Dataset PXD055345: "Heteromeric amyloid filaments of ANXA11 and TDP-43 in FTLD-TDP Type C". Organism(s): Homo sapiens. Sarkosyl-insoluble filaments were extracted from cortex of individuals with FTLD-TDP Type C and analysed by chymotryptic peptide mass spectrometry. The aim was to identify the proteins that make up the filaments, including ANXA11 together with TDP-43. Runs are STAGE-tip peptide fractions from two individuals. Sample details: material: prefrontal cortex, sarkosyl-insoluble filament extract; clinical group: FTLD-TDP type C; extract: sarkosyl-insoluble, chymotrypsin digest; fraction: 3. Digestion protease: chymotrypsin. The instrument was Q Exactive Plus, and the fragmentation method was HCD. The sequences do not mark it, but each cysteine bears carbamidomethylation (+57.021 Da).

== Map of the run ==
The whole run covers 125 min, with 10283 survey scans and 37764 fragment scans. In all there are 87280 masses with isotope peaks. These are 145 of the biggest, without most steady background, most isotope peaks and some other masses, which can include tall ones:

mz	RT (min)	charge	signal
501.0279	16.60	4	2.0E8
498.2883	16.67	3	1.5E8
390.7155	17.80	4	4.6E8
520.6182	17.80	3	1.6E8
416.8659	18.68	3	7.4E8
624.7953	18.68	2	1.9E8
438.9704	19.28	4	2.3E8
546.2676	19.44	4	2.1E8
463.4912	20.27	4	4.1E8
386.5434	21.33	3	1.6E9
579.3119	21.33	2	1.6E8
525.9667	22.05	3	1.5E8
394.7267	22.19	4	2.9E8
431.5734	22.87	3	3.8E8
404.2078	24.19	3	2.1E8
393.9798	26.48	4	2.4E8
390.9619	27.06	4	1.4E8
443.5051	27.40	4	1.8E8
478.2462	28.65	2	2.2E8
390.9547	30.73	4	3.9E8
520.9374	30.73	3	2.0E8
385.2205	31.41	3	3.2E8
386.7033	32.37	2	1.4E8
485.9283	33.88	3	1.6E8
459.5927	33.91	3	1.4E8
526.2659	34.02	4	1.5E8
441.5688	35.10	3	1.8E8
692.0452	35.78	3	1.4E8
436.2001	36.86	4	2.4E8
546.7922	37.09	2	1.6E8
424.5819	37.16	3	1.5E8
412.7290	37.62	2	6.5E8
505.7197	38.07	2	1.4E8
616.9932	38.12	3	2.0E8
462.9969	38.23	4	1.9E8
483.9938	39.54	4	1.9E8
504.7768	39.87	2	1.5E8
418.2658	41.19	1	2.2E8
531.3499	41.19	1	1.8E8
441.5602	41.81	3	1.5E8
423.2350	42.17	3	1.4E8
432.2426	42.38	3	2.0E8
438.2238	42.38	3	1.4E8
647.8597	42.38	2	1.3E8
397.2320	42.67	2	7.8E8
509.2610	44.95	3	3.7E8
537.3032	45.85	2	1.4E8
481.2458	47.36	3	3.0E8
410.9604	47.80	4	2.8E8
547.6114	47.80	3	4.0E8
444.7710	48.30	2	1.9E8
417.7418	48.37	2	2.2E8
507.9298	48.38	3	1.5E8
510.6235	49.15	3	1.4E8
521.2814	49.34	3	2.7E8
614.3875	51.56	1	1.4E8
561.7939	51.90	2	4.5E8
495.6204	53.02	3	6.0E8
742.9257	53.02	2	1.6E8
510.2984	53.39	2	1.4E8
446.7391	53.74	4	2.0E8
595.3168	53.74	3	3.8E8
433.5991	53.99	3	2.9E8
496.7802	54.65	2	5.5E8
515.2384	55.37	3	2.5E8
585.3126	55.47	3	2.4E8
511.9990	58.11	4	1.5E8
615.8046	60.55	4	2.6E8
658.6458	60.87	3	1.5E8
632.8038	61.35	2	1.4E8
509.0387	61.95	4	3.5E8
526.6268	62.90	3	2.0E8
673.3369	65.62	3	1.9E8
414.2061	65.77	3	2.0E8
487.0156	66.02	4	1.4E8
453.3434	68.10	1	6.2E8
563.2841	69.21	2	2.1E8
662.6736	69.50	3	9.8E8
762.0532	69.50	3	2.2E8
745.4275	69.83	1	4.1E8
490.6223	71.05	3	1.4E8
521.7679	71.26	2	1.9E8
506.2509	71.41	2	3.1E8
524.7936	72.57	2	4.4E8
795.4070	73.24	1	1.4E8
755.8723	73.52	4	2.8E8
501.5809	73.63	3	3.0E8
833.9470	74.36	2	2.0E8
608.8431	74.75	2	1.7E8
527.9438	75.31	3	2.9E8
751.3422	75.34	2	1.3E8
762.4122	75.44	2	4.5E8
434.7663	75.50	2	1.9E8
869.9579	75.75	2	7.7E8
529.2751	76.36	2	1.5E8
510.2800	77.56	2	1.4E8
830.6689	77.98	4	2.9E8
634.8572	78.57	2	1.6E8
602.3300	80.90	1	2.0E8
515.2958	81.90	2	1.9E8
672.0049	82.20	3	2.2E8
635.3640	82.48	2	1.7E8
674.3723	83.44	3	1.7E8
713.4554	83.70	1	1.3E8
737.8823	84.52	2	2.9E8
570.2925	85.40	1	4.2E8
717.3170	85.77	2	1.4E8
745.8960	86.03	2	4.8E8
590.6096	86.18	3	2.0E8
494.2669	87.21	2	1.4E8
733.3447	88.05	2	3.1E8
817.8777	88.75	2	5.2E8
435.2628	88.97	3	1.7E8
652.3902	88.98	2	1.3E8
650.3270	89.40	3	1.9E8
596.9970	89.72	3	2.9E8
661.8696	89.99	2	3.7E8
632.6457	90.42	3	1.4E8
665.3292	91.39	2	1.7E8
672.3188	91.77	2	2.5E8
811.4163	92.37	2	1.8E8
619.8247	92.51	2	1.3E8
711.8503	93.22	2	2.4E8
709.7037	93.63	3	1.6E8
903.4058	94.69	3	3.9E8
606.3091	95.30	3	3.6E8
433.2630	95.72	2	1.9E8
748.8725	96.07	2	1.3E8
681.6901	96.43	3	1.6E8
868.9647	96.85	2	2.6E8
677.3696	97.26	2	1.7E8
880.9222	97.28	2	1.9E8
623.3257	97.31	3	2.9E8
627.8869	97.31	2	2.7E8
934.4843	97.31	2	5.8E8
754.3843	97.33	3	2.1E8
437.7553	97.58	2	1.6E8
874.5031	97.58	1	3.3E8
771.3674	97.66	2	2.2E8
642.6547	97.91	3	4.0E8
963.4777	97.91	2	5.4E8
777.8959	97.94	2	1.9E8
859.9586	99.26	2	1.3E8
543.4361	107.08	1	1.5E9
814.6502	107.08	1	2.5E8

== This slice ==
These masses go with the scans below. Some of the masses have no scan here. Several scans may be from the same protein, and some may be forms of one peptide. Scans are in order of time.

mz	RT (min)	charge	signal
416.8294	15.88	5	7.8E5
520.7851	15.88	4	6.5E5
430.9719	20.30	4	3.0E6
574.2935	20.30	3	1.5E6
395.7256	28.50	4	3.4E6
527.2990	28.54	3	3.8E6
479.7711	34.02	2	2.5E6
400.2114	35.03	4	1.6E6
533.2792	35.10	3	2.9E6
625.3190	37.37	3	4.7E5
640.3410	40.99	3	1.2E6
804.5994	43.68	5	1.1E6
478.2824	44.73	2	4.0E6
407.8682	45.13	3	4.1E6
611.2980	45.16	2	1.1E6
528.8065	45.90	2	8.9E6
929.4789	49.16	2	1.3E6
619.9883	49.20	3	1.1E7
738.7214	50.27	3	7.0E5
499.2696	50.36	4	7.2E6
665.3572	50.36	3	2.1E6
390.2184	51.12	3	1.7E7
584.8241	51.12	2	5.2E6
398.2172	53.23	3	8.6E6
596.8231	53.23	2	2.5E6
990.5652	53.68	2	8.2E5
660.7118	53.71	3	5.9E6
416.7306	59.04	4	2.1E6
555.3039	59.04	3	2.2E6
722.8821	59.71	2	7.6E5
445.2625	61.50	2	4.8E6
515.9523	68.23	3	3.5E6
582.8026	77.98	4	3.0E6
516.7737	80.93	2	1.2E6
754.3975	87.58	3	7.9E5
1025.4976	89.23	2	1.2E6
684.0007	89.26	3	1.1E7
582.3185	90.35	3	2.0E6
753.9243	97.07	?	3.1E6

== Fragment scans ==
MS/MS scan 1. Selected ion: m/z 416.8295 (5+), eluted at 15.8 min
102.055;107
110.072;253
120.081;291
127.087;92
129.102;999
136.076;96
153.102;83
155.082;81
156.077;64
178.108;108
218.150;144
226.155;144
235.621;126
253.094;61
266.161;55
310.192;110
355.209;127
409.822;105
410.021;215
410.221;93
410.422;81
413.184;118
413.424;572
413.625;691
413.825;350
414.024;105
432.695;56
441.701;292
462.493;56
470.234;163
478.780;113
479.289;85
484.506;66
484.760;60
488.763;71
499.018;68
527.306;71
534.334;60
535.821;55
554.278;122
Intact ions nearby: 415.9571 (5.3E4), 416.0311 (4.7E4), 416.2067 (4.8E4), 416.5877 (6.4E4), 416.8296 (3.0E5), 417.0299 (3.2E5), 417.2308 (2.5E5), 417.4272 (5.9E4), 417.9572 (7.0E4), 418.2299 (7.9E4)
Ion assignments:
immonium E: 102.055
immonium H: 110.072
immonium F: 120.081
int(GP-CO): 127.087
b2^2+: 129.102
int(GP): 155.082
y3^2+: 178.108
y2: 218.150
int(PK): 226.155
y4^2+: 235.621
int(DH): 253.094
int(HK): 266.161
y3: 355.209
prec-NH3^5+: 413.424
prec-NH3^5+ 13C: 413.625
prec-NH3^5+ 13C2: 413.825
prec-NH3^5+ 13C3: 414.024
y8-H2O^2+: 432.695
y8^2+: 441.701
y4: 470.234
b8-NH3^2+: 478.780
b9-NH3^2+: 527.306
b9^2+: 535.821
y10^2+: 554.278
Possible identities:
- KKLQEKFAPKGPEEDHKA [90%]

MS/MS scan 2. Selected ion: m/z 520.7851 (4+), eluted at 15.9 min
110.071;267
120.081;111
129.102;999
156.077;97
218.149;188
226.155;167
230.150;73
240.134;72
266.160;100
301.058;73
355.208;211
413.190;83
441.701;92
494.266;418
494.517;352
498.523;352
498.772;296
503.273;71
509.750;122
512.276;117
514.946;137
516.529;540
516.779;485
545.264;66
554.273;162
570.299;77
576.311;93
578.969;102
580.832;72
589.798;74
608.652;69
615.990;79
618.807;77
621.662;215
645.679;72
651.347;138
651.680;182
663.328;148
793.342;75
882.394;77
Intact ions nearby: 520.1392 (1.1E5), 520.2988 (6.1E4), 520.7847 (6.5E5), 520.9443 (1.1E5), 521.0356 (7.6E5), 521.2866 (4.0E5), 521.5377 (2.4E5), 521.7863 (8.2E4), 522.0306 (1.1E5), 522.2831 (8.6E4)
The same neutral mass as scan 1, in a different charge state and at about the same time. Shared peaks include that scan's b2^2+, y2, y3, y8^2+ and y10^2+.
Ion assignments:
immonium H: 110.071
immonium F: 120.081
b2^2+: 129.102
y2: 218.149
int(PK): 226.155
int(HK): 266.160
y3: 355.208
y7^2+: 413.190
y8^2+: 441.701
prec-NH3^4+: 516.529
prec-NH3^4+ 13C: 516.779
y10-H2O^2+: 545.264
y10^2+: 554.273
y11^2+: 589.798
y16^3+: 608.652
b16^3+: 621.662
y17^3+: 651.347
y17^3+ 13C: 651.680
y12^2+: 663.328
y8: 882.394
Possible identities:
- KKLQEKFAPKGPEEDHKA [99%]

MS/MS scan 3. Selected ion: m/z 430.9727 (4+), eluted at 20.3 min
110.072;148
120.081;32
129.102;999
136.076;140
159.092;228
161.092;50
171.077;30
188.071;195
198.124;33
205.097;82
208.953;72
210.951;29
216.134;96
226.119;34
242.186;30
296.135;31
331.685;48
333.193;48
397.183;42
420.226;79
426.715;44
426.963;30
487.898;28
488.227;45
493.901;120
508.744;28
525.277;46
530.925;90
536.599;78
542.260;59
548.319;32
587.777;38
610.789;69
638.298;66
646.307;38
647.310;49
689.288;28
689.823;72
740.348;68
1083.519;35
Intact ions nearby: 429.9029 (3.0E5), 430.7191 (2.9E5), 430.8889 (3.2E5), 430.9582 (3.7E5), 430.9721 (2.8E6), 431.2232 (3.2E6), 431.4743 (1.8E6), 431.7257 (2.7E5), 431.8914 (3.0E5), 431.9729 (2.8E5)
Ion assignments:
immonium H: 110.072
immonium Y: 136.076
immonium W: 159.092
int(KS-H2O): 198.124
y1: 205.097
int(KS): 216.134
b2: 242.186
int(SAH): 296.135
y5^2+: 331.685
y2: 333.193
int(TSAH): 397.183
y3: 420.226
prec-NH3^4+: 426.715
prec-NH3^4+ 13C: 426.963
y12^3+: 493.901
y13^3+: 536.599
y8^2+: 542.260
y4: 548.319
y9^2+: 610.789
y10^2+: 646.307
y11^2+: 689.823
y12^2+: 740.348
y8: 1083.519
Possible identities:
- IKTSAHYEENKSKW [99%]

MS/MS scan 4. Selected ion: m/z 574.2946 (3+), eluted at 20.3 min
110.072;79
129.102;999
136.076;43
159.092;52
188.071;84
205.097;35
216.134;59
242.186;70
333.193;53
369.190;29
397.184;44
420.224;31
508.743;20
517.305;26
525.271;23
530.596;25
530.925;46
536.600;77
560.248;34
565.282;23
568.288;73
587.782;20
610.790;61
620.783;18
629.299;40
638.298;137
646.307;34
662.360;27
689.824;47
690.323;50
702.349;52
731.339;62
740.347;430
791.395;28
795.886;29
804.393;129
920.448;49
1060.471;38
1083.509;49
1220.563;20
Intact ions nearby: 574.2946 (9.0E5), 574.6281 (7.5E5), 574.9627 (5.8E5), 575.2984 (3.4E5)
Same neutral mass as scan 3, at another charge and at about the same time. Recurring here: that scan's y2, y3, y8, y9^2+, y10^2+, y11^2+, y12^2+ and y13^3+.
Ion assignments:
immonium H: 110.072
immonium Y: 136.076
immonium W: 159.092
y1: 205.097
int(KS): 216.134
b2: 242.186
y2: 333.193
int(TSAH): 397.184
y3: 420.224
y13^3+: 536.600
prec-H2O^3+: 568.288
y9^2+: 610.790
y10^2+: 646.307
y5: 662.360
y11^2+: 689.824
y11^2+ 13C: 690.323
y12-H2O^2+: 731.339
y12^2+: 740.347
y13-NH3^2+: 795.886
y13^2+: 804.393
y7: 920.448
y8: 1083.509
y9: 1220.563
Possible identities:
- IKTSAHYEENKSKW [99%]

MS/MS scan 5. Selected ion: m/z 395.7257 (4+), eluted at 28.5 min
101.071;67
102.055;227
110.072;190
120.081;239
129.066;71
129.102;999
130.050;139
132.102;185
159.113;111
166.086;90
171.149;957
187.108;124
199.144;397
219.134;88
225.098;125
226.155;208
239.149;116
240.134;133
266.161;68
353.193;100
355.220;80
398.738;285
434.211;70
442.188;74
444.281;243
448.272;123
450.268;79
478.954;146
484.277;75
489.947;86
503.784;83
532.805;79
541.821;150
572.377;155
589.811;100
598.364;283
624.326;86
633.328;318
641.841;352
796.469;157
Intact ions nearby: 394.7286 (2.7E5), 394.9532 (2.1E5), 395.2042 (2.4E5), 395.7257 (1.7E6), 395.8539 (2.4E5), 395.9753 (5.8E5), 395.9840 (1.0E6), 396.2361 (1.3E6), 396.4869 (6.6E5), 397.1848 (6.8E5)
Ion assignments:
immonium E: 102.055
immonium H: 110.072
y1: 132.102
int(VS-CO): 159.113
a2: 171.149
int(VS): 187.108
b2: 199.144
y2: 219.134
int(SH): 225.098
int(KP): 226.155
y7^3+: 266.161
int(SHK): 353.193
y6^2+: 355.220
y7^2+: 398.738
y4: 444.281
y8^2+: 448.272
y9-H2O^2+: 503.784
y5: 572.377
y11-NH3^2+: 589.811
y12-NH3^2+: 633.328
y12^2+: 641.841
y7: 796.469
Possible identities:
- VVVSGNEVSHKPKSL [99%]

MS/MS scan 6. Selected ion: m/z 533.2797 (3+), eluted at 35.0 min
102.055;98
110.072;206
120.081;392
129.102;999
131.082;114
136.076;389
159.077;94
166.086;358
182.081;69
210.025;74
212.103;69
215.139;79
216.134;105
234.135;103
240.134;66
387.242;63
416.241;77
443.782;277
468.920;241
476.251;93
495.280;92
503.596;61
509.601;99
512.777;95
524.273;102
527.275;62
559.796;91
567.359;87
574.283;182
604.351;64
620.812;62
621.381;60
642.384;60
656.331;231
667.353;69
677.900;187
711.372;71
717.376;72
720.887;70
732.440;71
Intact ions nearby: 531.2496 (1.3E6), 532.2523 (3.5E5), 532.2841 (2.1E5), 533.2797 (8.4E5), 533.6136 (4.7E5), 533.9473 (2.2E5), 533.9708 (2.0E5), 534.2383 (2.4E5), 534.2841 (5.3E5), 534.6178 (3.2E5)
Ion assignments:
immonium E: 102.055
immonium F: 120.081
a2: 131.082
immonium Y: 136.076
b2: 159.077
y1: 166.086
int(PN): 212.103
int(SK): 216.134
y4: 476.251
y13^3+: 509.601
y8^2+: 512.777
prec-H2O^3+: 527.275
b6: 574.283
y5: 604.351
y10^2+: 620.812
y11^2+: 656.331
y12-H2O^2+: 711.372
y6: 732.440
Possible identities:
- ASKATDYEKKPNVF [99%]

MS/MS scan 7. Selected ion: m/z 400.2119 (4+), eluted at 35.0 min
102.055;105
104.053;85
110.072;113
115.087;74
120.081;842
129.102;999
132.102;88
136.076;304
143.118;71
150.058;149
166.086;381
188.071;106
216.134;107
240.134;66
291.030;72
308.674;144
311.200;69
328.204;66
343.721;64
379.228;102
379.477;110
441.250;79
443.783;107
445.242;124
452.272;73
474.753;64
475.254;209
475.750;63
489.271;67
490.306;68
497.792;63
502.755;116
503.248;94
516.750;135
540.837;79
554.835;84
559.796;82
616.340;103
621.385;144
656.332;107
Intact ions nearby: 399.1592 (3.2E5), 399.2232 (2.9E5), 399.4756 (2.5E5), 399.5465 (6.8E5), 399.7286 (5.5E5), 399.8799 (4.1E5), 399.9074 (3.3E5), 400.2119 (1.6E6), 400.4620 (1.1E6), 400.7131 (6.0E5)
Ion assignments:
immonium E: 102.055
immonium F: 120.081
immonium Y: 136.076
y1: 166.086
b5-H2O: 441.250
y11^2+: 656.332
Possible identities:
- ASKATDYEKKPNVF [60%]

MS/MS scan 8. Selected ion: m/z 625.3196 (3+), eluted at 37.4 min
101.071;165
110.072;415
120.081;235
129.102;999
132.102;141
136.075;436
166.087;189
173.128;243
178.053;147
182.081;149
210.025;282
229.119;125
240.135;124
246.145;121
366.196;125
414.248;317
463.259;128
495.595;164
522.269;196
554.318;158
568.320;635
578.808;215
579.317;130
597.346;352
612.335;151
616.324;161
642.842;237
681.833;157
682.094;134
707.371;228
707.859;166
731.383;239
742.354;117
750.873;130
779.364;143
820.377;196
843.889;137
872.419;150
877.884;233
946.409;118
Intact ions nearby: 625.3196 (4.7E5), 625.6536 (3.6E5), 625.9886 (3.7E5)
Ion assignments:
immonium Q: 101.071
y1: 132.102
y2-NH3: 229.119
y2: 246.145
b6^2+: 366.196
b9^2+: 522.269
b10^2+: 578.808
b11^2+: 642.842
b12^2+: 707.371
b6: 731.383
b13-NH3^2+: 742.354
b13^2+: 750.873
y15-NH3^2+: 872.419
Possible identities:
- LRKM[+15.9949]ADPQSIQESQNL [99%]

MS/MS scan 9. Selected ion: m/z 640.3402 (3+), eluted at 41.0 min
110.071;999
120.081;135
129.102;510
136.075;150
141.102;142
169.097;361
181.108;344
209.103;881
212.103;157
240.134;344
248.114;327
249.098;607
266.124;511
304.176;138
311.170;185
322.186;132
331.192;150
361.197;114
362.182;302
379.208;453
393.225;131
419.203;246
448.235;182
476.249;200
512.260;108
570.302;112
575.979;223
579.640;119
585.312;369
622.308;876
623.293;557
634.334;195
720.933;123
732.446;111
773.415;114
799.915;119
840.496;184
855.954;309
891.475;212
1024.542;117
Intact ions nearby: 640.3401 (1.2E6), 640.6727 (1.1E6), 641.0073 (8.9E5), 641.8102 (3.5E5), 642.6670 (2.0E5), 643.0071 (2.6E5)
Ion assignments:
immonium H: 110.071
immonium F: 120.081
immonium Y: 136.075
a2: 181.108
b2: 209.103
b3-H2O: 304.176
int(PNV): 311.170
b3: 322.186
b7-H2O^2+: 331.192
b4: 393.225
b9^2+: 448.235
y4: 476.249
prec-H2O^3+: 634.334
y6: 732.446
y15^2+: 855.954
y16^2+: 891.475
y8: 1024.542
Possible identities:
- HALASKATDYEKKPNVF [90%]

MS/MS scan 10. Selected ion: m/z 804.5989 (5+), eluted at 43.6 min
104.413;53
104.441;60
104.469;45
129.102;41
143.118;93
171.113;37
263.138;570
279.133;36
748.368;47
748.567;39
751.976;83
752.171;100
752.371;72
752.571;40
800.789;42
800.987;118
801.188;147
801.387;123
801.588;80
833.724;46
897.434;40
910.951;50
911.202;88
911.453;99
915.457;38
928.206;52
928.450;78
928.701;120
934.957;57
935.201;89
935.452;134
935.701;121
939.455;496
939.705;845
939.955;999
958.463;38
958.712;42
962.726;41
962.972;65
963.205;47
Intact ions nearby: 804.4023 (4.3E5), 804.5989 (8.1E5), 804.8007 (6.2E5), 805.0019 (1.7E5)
Ion assignments:
a2: 143.118
b2: 171.113
y2: 263.138
prec-NH3^5+: 800.789
prec-NH3^5+ 13C: 800.987
prec-NH3^5+ 13C2: 801.188
prec-NH3^5+ 13C3: 801.387
b23^3+: 833.724
b8-H2O: 897.434
b8: 915.457
Possible identities:
- AVDDEEKKKSPSESTEEKAN[+0.9840]GTHPKTISRIGSTTNPF picked at isotope +2 [45%]
- AVDDEEKKKSPSESTEEKANGTHPKTISRIGSTTN[+0.9840]PF picked at isotope +2 [10%]

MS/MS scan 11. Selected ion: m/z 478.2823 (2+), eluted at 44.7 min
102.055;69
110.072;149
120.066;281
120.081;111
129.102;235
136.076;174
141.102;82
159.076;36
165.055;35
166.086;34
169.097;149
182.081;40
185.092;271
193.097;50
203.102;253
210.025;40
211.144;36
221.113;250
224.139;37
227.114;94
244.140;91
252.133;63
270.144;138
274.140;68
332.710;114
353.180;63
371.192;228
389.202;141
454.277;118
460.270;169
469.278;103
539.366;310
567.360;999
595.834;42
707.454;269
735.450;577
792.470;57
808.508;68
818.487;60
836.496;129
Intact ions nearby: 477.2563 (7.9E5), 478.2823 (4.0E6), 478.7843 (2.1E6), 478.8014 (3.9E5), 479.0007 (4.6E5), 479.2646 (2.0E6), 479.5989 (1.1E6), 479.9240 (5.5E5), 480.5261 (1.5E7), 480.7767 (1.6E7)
Ion assignments:
y1-H2O: 102.055
y1: 120.066
int(PA-CO): 141.102
int(PA): 169.097
y2-H2O: 203.102
int(PL): 211.144
y2: 221.113
b2-NH3: 227.114
b2: 244.140
int(PAT-H2O): 252.133
int(PAT): 270.144
y3-H2O: 274.140
b6^2+: 332.710
y4-H2O: 371.192
y4: 389.202
b4: 454.277
prec-H2O^2+: 469.278
a5: 539.366
b5: 567.360
a7: 707.454
b7: 735.450
a8: 808.508
b8-H2O: 818.487
b8: 836.496
Possible identities:
- SRPLLPATT [99%]

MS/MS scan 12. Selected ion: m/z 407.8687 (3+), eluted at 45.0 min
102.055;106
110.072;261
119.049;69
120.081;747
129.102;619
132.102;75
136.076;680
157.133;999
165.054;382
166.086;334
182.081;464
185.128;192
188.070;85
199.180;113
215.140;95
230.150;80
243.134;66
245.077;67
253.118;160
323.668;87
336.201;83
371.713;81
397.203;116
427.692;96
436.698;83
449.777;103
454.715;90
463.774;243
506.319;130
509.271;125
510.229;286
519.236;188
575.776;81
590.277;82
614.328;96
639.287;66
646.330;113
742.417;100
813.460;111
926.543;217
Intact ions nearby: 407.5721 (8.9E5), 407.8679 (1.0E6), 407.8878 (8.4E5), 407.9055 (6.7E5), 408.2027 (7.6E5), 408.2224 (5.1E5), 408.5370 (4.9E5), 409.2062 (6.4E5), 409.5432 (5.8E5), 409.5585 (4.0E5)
Ion assignments:
immonium E: 102.055
immonium H: 110.072
immonium F: 120.081
a2: 157.133
y1: 166.086
b2: 185.128
int(IE-CO): 215.140
int(IE): 243.134
int(ED): 245.077
y2: 253.118
y5^2+: 323.668
y6^2+: 397.203
y7^2+: 454.715
y4: 509.271
y8-H2O^2+: 510.229
y8^2+: 519.236
y9^2+: 575.776
y5: 646.330
Possible identities:
- AIEDFHKQSF [99%]

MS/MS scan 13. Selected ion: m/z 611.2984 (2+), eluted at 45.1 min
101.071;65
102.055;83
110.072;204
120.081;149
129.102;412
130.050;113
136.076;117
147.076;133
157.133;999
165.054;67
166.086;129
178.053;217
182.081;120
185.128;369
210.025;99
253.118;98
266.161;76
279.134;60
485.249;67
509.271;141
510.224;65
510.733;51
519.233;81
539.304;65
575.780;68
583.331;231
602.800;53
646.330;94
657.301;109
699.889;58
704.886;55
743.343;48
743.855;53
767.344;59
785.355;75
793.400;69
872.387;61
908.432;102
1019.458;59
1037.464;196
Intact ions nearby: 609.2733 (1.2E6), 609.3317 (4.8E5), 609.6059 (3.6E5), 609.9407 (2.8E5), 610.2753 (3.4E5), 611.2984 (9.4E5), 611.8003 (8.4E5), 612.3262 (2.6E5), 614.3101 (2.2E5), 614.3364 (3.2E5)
The same neutral mass as scan 12, in a different charge state and at about the same time. Shared peaks include that scan's b2, y1, y2, y4, y5, y8^2+ and y9^2+.
Ion assignments:
immonium Q: 101.071
immonium E: 102.055
immonium H: 110.072
immonium F: 120.081
a2: 157.133
y1: 166.086
b2: 185.128
y2: 253.118
int(HK): 266.161
b8^2+: 485.249
y4: 509.271
y8^2+: 519.233
y9^2+: 575.780
y5: 646.330
y6: 793.400
y7: 908.432
y8-H2O: 1019.458
y8: 1037.464
Possible identities:
- AIEDFHKQSF [99%]

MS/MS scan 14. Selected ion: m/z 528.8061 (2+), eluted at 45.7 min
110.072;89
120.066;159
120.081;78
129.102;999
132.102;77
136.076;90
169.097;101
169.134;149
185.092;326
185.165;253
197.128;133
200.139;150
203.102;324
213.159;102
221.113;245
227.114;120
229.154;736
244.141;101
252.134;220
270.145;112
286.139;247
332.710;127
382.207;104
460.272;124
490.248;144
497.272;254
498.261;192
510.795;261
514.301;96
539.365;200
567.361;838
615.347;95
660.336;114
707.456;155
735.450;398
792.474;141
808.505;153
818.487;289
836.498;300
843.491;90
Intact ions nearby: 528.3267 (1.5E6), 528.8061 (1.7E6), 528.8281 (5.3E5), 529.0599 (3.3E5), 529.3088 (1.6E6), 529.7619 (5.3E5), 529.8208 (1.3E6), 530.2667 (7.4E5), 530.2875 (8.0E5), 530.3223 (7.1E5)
Relative to scan 11, this peptide measures about 101.05 Da heavier. The peaks in common include scan 11's b2, b5, b6^2+, b7, b8, y1 and y2. Shifted by that mass: that scan's y4 to 490.248 (y5 here).
Ion assignments:
y1: 120.066
y2-H2O: 203.102
y2: 221.113
b2-NH3: 227.114
b2: 244.141
int(PAT-H2O): 252.134
int(PAT): 270.145
b6^2+: 332.710
b9-H2O^2+: 460.272
y5: 490.248
a5: 539.365
b5: 567.361
a7: 707.456
b7: 735.450
a8: 808.505
b8-H2O: 818.487
b8: 836.498
Possible identities:
- SRPLLPATTT [99%]

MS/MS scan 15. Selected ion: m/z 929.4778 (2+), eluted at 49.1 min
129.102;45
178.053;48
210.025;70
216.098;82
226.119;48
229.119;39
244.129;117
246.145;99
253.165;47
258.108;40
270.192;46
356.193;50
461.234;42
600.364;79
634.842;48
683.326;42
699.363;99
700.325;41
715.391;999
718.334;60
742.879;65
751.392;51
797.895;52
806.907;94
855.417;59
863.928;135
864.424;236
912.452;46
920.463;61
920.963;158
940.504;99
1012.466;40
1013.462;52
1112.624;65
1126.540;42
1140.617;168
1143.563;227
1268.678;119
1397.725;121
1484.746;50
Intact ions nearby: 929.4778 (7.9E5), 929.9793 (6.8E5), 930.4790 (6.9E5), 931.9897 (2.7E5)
Against scan 8, this peptide measures about 16.00 Da lighter. Shared peaks include that scan's y2. Shifted by that mass, divided by the ion's charge: that scan's b6 to 715.391, b11^2+ to 634.842, b12^2+ to 699.363, b13^2+ to 742.879.
Ion assignments:
int(QS): 216.098
int(PQ): 226.119
y2-NH3: 229.119
y2: 246.145
b2-NH3: 253.165
int(QE): 258.108
b2: 270.192
y3-H2O: 356.193
y4: 461.234
b5: 600.364
b11^2+: 634.842
b12^2+: 699.363
y6-H2O: 700.325
b6: 715.391
y6: 718.334
b13^2+: 742.879
b14-H2O^2+: 797.895
b14^2+: 806.907
b15-NH3^2+: 855.417
b15^2+: 863.928
y15-NH3^2+: 864.424
prec-H2O^2+: 920.463
prec-NH3^2+: 920.963
b8: 940.504
a10: 1112.624
y10-NH3: 1126.540
b10: 1140.617
y10: 1143.563
b11: 1268.678
b12: 1397.725
b13: 1484.746
Possible identities:
- LRKMADPQSIQESQNL [99%]

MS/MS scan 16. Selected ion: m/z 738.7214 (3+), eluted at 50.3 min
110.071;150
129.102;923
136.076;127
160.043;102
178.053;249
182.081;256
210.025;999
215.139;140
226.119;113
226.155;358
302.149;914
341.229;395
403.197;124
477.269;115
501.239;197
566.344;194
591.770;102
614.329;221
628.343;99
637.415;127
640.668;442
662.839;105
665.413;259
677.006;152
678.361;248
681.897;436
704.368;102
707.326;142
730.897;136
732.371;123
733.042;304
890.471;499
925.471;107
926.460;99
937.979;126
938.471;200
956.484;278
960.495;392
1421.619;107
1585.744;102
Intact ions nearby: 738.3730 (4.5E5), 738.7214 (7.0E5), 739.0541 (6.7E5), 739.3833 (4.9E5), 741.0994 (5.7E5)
Ion assignments:
immonium Y: 136.076
y1: 182.081
b3: 341.229
b8^2+: 477.269
b5: 566.344
a6: 637.415
b11^2+: 662.839
b6: 665.413
prec-NH3^3+: 733.042
y7: 890.471
b16^2+: 960.495
Possible identities:
- RAIPQVKCNEQPNRVEIY [90%]

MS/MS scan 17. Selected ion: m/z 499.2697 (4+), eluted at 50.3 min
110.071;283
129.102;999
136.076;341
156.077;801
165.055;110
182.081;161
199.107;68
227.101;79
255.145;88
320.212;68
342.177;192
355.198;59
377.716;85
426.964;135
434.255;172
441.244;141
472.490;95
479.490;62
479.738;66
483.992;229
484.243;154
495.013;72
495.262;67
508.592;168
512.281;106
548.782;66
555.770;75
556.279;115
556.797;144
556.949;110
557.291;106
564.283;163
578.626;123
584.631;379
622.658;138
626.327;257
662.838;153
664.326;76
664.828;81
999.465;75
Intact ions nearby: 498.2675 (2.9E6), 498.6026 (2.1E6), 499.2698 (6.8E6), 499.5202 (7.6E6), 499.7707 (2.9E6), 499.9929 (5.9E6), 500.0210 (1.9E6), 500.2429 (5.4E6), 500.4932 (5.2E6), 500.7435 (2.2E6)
Ion assignments:
immonium H: 110.071
y1: 156.077
y2: 255.145
y3: 342.177
b3: 355.198
y7^2+: 377.716
y8^2+: 434.255
y4: 441.244
prec-NH3^4+: 495.013
prec-NH3^4+ 13C: 495.262
y5: 512.281
b10-NH3^2+: 555.770
b10^2+: 564.283
y17^3+: 622.658
y6: 626.327
y12^2+: 664.326
y12^2+ 13C: 664.828
Possible identities:
- KPEKALSEEDLKNAVSVH [99%]

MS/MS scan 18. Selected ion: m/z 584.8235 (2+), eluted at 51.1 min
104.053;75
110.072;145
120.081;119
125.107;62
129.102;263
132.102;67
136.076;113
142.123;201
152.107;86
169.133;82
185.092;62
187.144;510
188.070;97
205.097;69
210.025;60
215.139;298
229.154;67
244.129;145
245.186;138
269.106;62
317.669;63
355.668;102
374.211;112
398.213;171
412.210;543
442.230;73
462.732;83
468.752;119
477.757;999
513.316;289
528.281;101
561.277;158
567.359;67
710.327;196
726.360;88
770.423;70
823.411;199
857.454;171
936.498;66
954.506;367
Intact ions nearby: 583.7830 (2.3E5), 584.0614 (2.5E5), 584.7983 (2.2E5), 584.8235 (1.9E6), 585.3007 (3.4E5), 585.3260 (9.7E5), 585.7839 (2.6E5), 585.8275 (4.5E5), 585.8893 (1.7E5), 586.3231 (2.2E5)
Ion assignments:
immonium M: 104.053
immonium H: 110.072
y1: 132.102
int(PS): 185.092
a2: 187.144
b2: 215.139
y2: 245.186
int(HM): 269.106
int(PSEK): 442.230
b8^2+: 462.732
y8-H2O^2+: 468.752
y8^2+: 477.757
y9^2+: 528.281
int(PSEKHM): 710.327
y6: 770.423
y7: 857.454
y8-H2O: 936.498
y8: 954.506
Possible identities:
- LTPSEKHMLL [98%]

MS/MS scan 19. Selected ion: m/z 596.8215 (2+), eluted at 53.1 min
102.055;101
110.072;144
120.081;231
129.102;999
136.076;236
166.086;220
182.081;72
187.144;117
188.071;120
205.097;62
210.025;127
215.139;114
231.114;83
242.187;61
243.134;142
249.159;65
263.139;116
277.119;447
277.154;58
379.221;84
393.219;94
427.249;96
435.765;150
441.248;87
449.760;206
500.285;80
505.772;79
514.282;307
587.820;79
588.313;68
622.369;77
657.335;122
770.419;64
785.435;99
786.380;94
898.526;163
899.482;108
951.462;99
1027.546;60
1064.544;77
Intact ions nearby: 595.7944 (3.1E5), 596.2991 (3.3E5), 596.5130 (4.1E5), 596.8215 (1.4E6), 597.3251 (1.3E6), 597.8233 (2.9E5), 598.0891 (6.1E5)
Ion assignments:
immonium E: 102.055
immonium H: 110.072
immonium F: 120.081
immonium Y: 136.076
y1: 166.086
int(LE-CO): 215.139
b2: 242.187
int(LE): 243.134
int(YL-CO): 249.159
y2-H2O: 277.119
int(YL): 277.154
b6^2+: 393.219
b7-NH3^2+: 441.248
b7^2+: 449.760
b8-NH3^2+: 505.772
b8^2+: 514.282
prec-H2O^2+: 587.820
prec-NH3^2+: 588.313
b5: 622.369
b6: 785.435
b7: 898.526
y7: 951.462
b8: 1027.546
y8: 1064.544
Possible identities:
- KLKDHYLEF [99%]

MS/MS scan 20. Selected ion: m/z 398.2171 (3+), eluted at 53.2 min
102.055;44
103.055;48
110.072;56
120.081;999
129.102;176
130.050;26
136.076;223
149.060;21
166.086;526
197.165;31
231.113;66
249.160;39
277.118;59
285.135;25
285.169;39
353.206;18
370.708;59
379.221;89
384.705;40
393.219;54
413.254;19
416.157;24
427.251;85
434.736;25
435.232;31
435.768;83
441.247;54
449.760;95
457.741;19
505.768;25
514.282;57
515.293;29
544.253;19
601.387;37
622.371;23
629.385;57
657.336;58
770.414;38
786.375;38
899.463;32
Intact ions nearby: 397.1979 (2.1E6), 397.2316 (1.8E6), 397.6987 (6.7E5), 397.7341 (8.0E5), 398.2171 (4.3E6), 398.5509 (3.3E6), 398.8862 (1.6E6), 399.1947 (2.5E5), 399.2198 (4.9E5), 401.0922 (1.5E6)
The same neutral mass as scan 19, in a different charge state and at about the same time. Shared peaks include scan 19's b5, b6^2+, b7^2+, b8^2+ and y1.
Ion assignments:
immonium E: 102.055
immonium H: 110.072
immonium F: 120.081
immonium Y: 136.076
y1: 166.086
y2-H2O: 277.118
b6-NH3^2+: 384.705
b6^2+: 393.219
int(DHY): 416.157
b7-NH3^2+: 441.247
b7^2+: 449.760
b8-NH3^2+: 505.768
b8^2+: 514.282
int(KDHY): 544.253
b5: 622.371
Possible identities:
- KLKDHYLEF [98%]

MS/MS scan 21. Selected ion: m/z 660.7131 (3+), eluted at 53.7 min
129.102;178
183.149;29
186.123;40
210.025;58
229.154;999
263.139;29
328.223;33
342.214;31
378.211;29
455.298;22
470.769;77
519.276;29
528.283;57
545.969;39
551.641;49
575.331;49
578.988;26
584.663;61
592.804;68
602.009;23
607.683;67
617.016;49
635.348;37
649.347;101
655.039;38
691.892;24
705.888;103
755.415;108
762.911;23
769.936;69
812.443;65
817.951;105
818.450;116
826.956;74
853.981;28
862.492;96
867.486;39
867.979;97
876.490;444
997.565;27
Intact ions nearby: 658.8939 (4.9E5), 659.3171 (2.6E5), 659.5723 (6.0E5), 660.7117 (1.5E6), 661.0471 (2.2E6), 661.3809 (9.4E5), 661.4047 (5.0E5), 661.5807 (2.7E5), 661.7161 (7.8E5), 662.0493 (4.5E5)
Ion assignments:
int(GK): 186.123
y2: 229.154
y3: 328.223
int(KNV): 342.214
b6^2+: 378.211
int(IKNV): 455.298
b8^2+: 470.769
b9-H2O^2+: 519.276
b9^2+: 528.283
b10^2+: 592.804
b11^2+: 649.347
prec-NH3^3+: 655.039
b12^2+: 705.888
b6: 755.415
b13^2+: 769.936
b7: 812.443
b14-H2O^2+: 817.951
b14-NH3^2+: 818.450
b14^2+: 826.956
b15-H2O^2+: 867.486
b15-NH3^2+: 867.979
b15^2+: 876.490
Possible identities:
- KVQRQDGKDEIIKNVPL [99%]

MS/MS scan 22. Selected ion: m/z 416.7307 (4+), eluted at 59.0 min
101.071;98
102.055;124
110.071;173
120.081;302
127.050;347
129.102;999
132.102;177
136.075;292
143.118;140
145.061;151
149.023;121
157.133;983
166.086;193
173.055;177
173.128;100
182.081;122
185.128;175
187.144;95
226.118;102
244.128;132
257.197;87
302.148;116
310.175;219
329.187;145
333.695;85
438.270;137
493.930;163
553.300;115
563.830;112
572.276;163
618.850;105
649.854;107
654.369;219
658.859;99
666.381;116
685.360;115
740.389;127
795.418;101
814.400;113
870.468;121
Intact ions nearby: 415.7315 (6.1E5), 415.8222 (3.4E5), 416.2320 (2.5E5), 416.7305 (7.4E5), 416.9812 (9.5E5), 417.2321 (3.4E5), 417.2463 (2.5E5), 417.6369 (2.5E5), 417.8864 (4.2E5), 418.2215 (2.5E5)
Ion assignments:
immonium E: 102.055
immonium Y: 136.075
int(GD-CO): 145.061
a2: 157.133
int(GD): 173.055
y1: 182.081
b2: 185.128
int(DK): 244.128
int(KK): 257.197
y2: 310.175
y5^2+: 333.695
y3: 438.270
y13^3+: 493.930
y4: 553.300
y10^2+: 618.850
y11^2+: 654.369
y5: 666.381
b7: 685.360
y13^2+: 740.389
y6: 795.418
Possible identities:
- ALGDATRAIELDKKY [99%]

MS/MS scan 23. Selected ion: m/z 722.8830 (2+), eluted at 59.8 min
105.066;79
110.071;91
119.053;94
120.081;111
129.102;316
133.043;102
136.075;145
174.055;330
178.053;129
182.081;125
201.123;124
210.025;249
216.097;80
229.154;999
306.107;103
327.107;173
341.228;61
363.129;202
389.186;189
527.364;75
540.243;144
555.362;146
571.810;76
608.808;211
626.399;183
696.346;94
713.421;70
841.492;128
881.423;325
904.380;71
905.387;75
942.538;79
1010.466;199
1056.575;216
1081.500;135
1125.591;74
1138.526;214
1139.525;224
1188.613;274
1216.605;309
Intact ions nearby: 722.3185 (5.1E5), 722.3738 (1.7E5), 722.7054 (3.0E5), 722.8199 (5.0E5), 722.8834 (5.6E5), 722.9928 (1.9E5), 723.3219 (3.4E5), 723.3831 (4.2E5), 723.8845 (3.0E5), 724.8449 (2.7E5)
Ion assignments:
immonium C(cam): 133.043
y2: 229.154
b3: 341.228
y3: 389.186
a5: 527.364
b5: 555.362
b11^2+: 608.808
b6: 626.399
b7: 713.421
b8: 841.492
b9: 942.538
b10: 1056.575
a11: 1188.613
b11: 1216.605
Possible identities:
- RAITIASQTNCPL [99%]

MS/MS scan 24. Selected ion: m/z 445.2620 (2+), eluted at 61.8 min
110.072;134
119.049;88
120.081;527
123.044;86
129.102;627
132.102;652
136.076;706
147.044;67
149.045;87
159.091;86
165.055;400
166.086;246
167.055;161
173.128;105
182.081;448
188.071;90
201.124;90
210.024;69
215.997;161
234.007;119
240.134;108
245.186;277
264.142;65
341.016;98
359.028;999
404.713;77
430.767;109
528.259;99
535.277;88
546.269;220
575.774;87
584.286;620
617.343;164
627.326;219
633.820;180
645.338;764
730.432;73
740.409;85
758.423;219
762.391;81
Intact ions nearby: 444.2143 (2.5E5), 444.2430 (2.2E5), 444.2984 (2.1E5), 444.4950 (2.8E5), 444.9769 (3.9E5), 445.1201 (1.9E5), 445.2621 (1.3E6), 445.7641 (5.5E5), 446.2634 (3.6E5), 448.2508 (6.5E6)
Ion assignments:
y1: 132.102
y2: 245.186
b6-H2O: 528.259
b6: 546.269
a7: 617.343
b7-H2O: 627.326
b7: 645.338
a8: 730.432
b8-H2O: 740.409
b8: 758.423
Possible identities:
- KAMAGSVLL [90%]

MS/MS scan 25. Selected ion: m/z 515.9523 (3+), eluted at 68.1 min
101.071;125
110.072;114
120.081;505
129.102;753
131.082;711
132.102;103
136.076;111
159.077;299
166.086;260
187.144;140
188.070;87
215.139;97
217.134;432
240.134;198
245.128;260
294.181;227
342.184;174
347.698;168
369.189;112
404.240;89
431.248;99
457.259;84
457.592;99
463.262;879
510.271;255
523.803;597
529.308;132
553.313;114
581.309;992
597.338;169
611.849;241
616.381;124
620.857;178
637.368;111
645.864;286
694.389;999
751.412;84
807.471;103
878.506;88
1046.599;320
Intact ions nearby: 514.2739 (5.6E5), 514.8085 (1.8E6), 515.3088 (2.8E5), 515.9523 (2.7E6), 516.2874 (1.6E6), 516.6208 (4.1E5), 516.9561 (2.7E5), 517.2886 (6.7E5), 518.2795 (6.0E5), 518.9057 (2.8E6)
Ion assignments:
immonium Q: 101.071
immonium F: 120.081
a2: 131.082
b2: 159.077
y1: 166.086
int(PF-CO): 217.134
int(PAA): 240.134
int(PF): 245.128
y2: 294.181
int(PPF): 342.184
y6^2+: 347.698
y7^2+: 404.240
y8-NH3^2+: 431.248
y13^3+: 463.262
int(PPFPA): 510.271
y10^2+: 523.803
int(PPFPAA): 581.309
y11^2+: 597.338
y5: 637.368
y12^2+: 645.864
y6: 694.389
y7: 807.471
y8: 878.506
y10: 1046.599
Possible identities:
- SAPPFPAAIGSQKKF [99%]

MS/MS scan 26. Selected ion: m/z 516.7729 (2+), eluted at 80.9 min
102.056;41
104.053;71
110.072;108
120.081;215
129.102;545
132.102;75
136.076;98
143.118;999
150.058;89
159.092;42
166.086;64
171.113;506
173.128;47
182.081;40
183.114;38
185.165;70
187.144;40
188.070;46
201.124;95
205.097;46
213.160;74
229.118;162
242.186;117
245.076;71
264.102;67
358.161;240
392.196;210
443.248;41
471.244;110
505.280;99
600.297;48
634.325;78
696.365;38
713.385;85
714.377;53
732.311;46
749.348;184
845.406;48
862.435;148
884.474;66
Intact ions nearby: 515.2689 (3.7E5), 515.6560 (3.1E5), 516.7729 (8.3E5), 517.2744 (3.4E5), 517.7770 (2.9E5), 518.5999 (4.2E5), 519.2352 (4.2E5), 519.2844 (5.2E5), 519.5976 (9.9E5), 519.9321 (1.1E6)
Ion assignments:
immonium E: 102.056
immonium M: 104.053
a2: 143.118
y1: 150.058
b2: 171.113
int(VL-CO): 185.165
int(LD-CO): 201.124
int(VL): 213.160
int(LD): 229.118
int(LK): 242.186
int(DE): 245.076
y2: 264.102
int(LDE): 358.161
y3: 392.196
int(LDEL): 471.244
y4: 505.280
y5: 634.325
y6: 749.348
y7-NH3: 845.406
y7: 862.435
Possible identities:
- AVLDELKNM [99%]

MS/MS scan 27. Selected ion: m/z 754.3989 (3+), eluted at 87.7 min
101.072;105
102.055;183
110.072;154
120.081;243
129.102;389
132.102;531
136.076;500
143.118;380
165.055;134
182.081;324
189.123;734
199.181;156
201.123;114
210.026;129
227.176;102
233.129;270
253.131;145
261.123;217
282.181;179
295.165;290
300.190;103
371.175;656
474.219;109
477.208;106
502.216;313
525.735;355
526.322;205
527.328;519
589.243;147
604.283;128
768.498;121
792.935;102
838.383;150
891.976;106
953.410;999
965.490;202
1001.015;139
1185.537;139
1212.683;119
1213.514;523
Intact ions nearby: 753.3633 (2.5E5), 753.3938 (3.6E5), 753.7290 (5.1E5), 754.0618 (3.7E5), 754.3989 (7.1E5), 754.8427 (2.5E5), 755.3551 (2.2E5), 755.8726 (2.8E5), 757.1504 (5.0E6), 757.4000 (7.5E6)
Ion assignments:
immonium E: 102.055
y1: 132.102
y2: 189.123
b3-H2O: 282.181
b3: 300.190
b17-NH3^2+: 891.976
Possible identities:
- VSILKEGGKELLSNDESEAAGL picked at isotope +2 [40%]
- VSILKEGGKELLSN[+0.9840]DESEAAGL picked at isotope +1 [20%]

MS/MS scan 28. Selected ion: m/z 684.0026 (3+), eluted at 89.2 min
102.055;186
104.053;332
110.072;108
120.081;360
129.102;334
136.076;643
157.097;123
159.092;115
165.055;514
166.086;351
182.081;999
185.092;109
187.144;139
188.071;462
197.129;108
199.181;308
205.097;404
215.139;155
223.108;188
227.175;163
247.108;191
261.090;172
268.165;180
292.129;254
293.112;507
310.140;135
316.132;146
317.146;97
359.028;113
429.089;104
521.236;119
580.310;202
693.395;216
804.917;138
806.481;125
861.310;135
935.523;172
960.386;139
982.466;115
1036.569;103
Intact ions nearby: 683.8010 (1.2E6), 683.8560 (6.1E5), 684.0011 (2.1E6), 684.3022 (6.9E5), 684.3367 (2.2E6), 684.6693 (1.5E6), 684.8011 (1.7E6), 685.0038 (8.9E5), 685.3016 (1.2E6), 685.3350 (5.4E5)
Ion assignments:
immonium E: 102.055
immonium M: 104.053
immonium H: 110.072
immonium Y: 136.076
int(PS-CO): 157.097
y1: 182.081
int(PS): 185.092
int(LT-CO): 187.144
int(LT-H2O): 197.129
a2: 199.181
int(LT): 215.139
b2: 227.175
int(ME): 261.090
y2-H2O: 293.112
int(PSM): 316.132
b5: 580.310
b6: 693.395
b14^2+: 804.917
b7: 806.481
b8: 935.523
b9: 1036.569
Possible identities:
- ILTDHILETKEPSMMEY [99%]

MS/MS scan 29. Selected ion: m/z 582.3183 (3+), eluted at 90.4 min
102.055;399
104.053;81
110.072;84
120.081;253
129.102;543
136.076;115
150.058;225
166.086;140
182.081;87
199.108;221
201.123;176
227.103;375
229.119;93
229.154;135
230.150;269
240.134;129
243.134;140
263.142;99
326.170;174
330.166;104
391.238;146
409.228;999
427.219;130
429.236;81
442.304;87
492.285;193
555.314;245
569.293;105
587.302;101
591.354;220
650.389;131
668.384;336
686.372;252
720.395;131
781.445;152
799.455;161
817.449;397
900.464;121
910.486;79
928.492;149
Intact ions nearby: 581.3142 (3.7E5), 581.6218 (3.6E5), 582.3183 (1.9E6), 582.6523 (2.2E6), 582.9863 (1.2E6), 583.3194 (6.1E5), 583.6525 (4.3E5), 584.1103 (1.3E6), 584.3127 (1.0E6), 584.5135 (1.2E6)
Ion assignments:
a1: 102.055
immonium M: 104.053
y1: 150.058
int(EP-CO): 199.108
int(TV): 201.123
int(EP): 227.103
int(VE): 229.119
a2: 230.150
b2-H2O: 240.134
int(LE): 243.134
y2: 263.142
int(PEV): 326.170
int(TVE): 330.166
y3: 391.238
y7^2+: 409.228
int(PEVT): 427.219
int(TVEV): 429.236
int(VTKL): 442.304
y4: 492.285
int(PEVTK): 555.314
b5-H2O: 569.293
b5: 587.302
y5: 591.354
b6: 686.372
y6: 720.395
b7-H2O: 781.445
b7: 799.455
y7: 817.449
b8-H2O: 910.486
b8: 928.492
Possible identities:
- EKTVEVLEPEVTKLM [99%]

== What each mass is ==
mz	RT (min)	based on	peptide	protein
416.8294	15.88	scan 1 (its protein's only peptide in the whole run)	KKLQEKFAPKGPEEDHKA	UQCC2 (rests on one peptide)
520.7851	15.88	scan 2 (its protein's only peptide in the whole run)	KKLQEKFAPKGPEEDHKA	UQCC2 (rests on one peptide)
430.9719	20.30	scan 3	IKTSAHYEENKSKW	CYFIP2
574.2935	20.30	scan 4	IKTSAHYEENKSKW	CYFIP2
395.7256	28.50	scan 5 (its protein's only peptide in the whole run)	VVVSGNEVSHKPKSL	RTN4IP1 (rests on one peptide)
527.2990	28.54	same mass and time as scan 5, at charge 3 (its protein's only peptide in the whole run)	VVVSGNEVSHKPKSL	RTN4IP1 (rests on one peptide)
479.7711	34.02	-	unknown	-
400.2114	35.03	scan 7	ASKATDYEKKPNVF (uncertain)	PSD3, if the peptide is right
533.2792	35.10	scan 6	ASKATDYEKKPNVF	PSD3
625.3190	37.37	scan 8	LRKM[+15.9949]ADPQSIQESQNL	CYFIP2 (or a close relative)
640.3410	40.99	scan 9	HALASKATDYEKKPNVF	PSD3
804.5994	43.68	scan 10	AVDDEEKKKSPSESTEEKAN[+0.9840]GTHPKTISRIGSTTNPF picked at isotope +2 (only a guess)	PSD3, if the peptide is right
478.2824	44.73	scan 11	SRPLLPATT	PSD3
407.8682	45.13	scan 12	AIEDFHKQSF	CYFIP2
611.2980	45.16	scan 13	AIEDFHKQSF	CYFIP2
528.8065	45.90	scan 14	SRPLLPATTT	PSD3
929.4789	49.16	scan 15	LRKMADPQSIQESQNL	CYFIP2 (or a close relative)
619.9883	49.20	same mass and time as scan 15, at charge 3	LRKMADPQSIQESQNL	CYFIP2 (or a close relative)
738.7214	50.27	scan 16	RAIPQVKCNEQPNRVEIY	CYFIP2 (or a close relative)
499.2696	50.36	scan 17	KPEKALSEEDLKNAVSVH	PSD3
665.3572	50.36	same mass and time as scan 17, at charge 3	KPEKALSEEDLKNAVSVH	PSD3
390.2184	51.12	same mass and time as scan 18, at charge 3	LTPSEKHMLL	CYFIP2 (or a close relative)
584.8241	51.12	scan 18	LTPSEKHMLL	CYFIP2 (or a close relative)
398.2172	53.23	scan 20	KLKDHYLEF	PSD3
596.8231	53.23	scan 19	KLKDHYLEF	PSD3
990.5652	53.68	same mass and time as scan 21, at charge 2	KVQRQDGKDEIIKNVPL	CYFIP2
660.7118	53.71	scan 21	KVQRQDGKDEIIKNVPL	CYFIP2
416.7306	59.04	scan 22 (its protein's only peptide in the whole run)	ALGDATRAIELDKKY	PPP5C (rests on one peptide)
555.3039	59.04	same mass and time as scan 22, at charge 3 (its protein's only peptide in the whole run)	ALGDATRAIELDKKY	PPP5C (rests on one peptide)
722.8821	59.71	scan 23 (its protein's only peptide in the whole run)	RAITIASQTNCPL	DPYSL3 (rests on one peptide)
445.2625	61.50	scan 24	KAMAGSVLL	CYFIP2
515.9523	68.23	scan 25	SAPPFPAAIGSQKKF	PSD3
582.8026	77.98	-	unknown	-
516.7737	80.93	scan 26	AVLDELKNM	CYFIP2 (or a close relative)
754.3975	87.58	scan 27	VSILKEGGKELLSNDESEAAGL picked at isotope +2 (only a guess)	PSD3, if the peptide is right
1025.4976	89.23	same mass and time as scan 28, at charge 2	ILTDHILETKEPSMMEY	CYFIP2
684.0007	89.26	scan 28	ILTDHILETKEPSMMEY	CYFIP2
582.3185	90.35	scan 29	EKTVEVLEPEVTKLM	CYFIP2 (or a close relative)
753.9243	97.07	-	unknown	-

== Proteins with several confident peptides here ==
- Scans 3, 4, 8, 12, 13, 15, 16, 18, 21, 24, 26, 28 and 29: 10 peptides of Cytoplasmic FMR1-interacting protein 2 (CYFIP2, Q96F07). These scans cover residues 91-123, 169-177, 195-210, 255-264, 319-332, 615-624, 671-687, 739-747 and 1209-1225 of its 1278 residues. 5 of the peptides could also come from a close relative.
- Scans 6, 9, 11, 14, 17, 19, 20 and 25: 7 peptides of PH and SEC7 domain-containing protein 3 (PSD3, Q9NYI0). These scans cover residues 832-866, 901-925 and 968-976 of its 1048 residues. Scans 7, 10 and 27 may belong here too.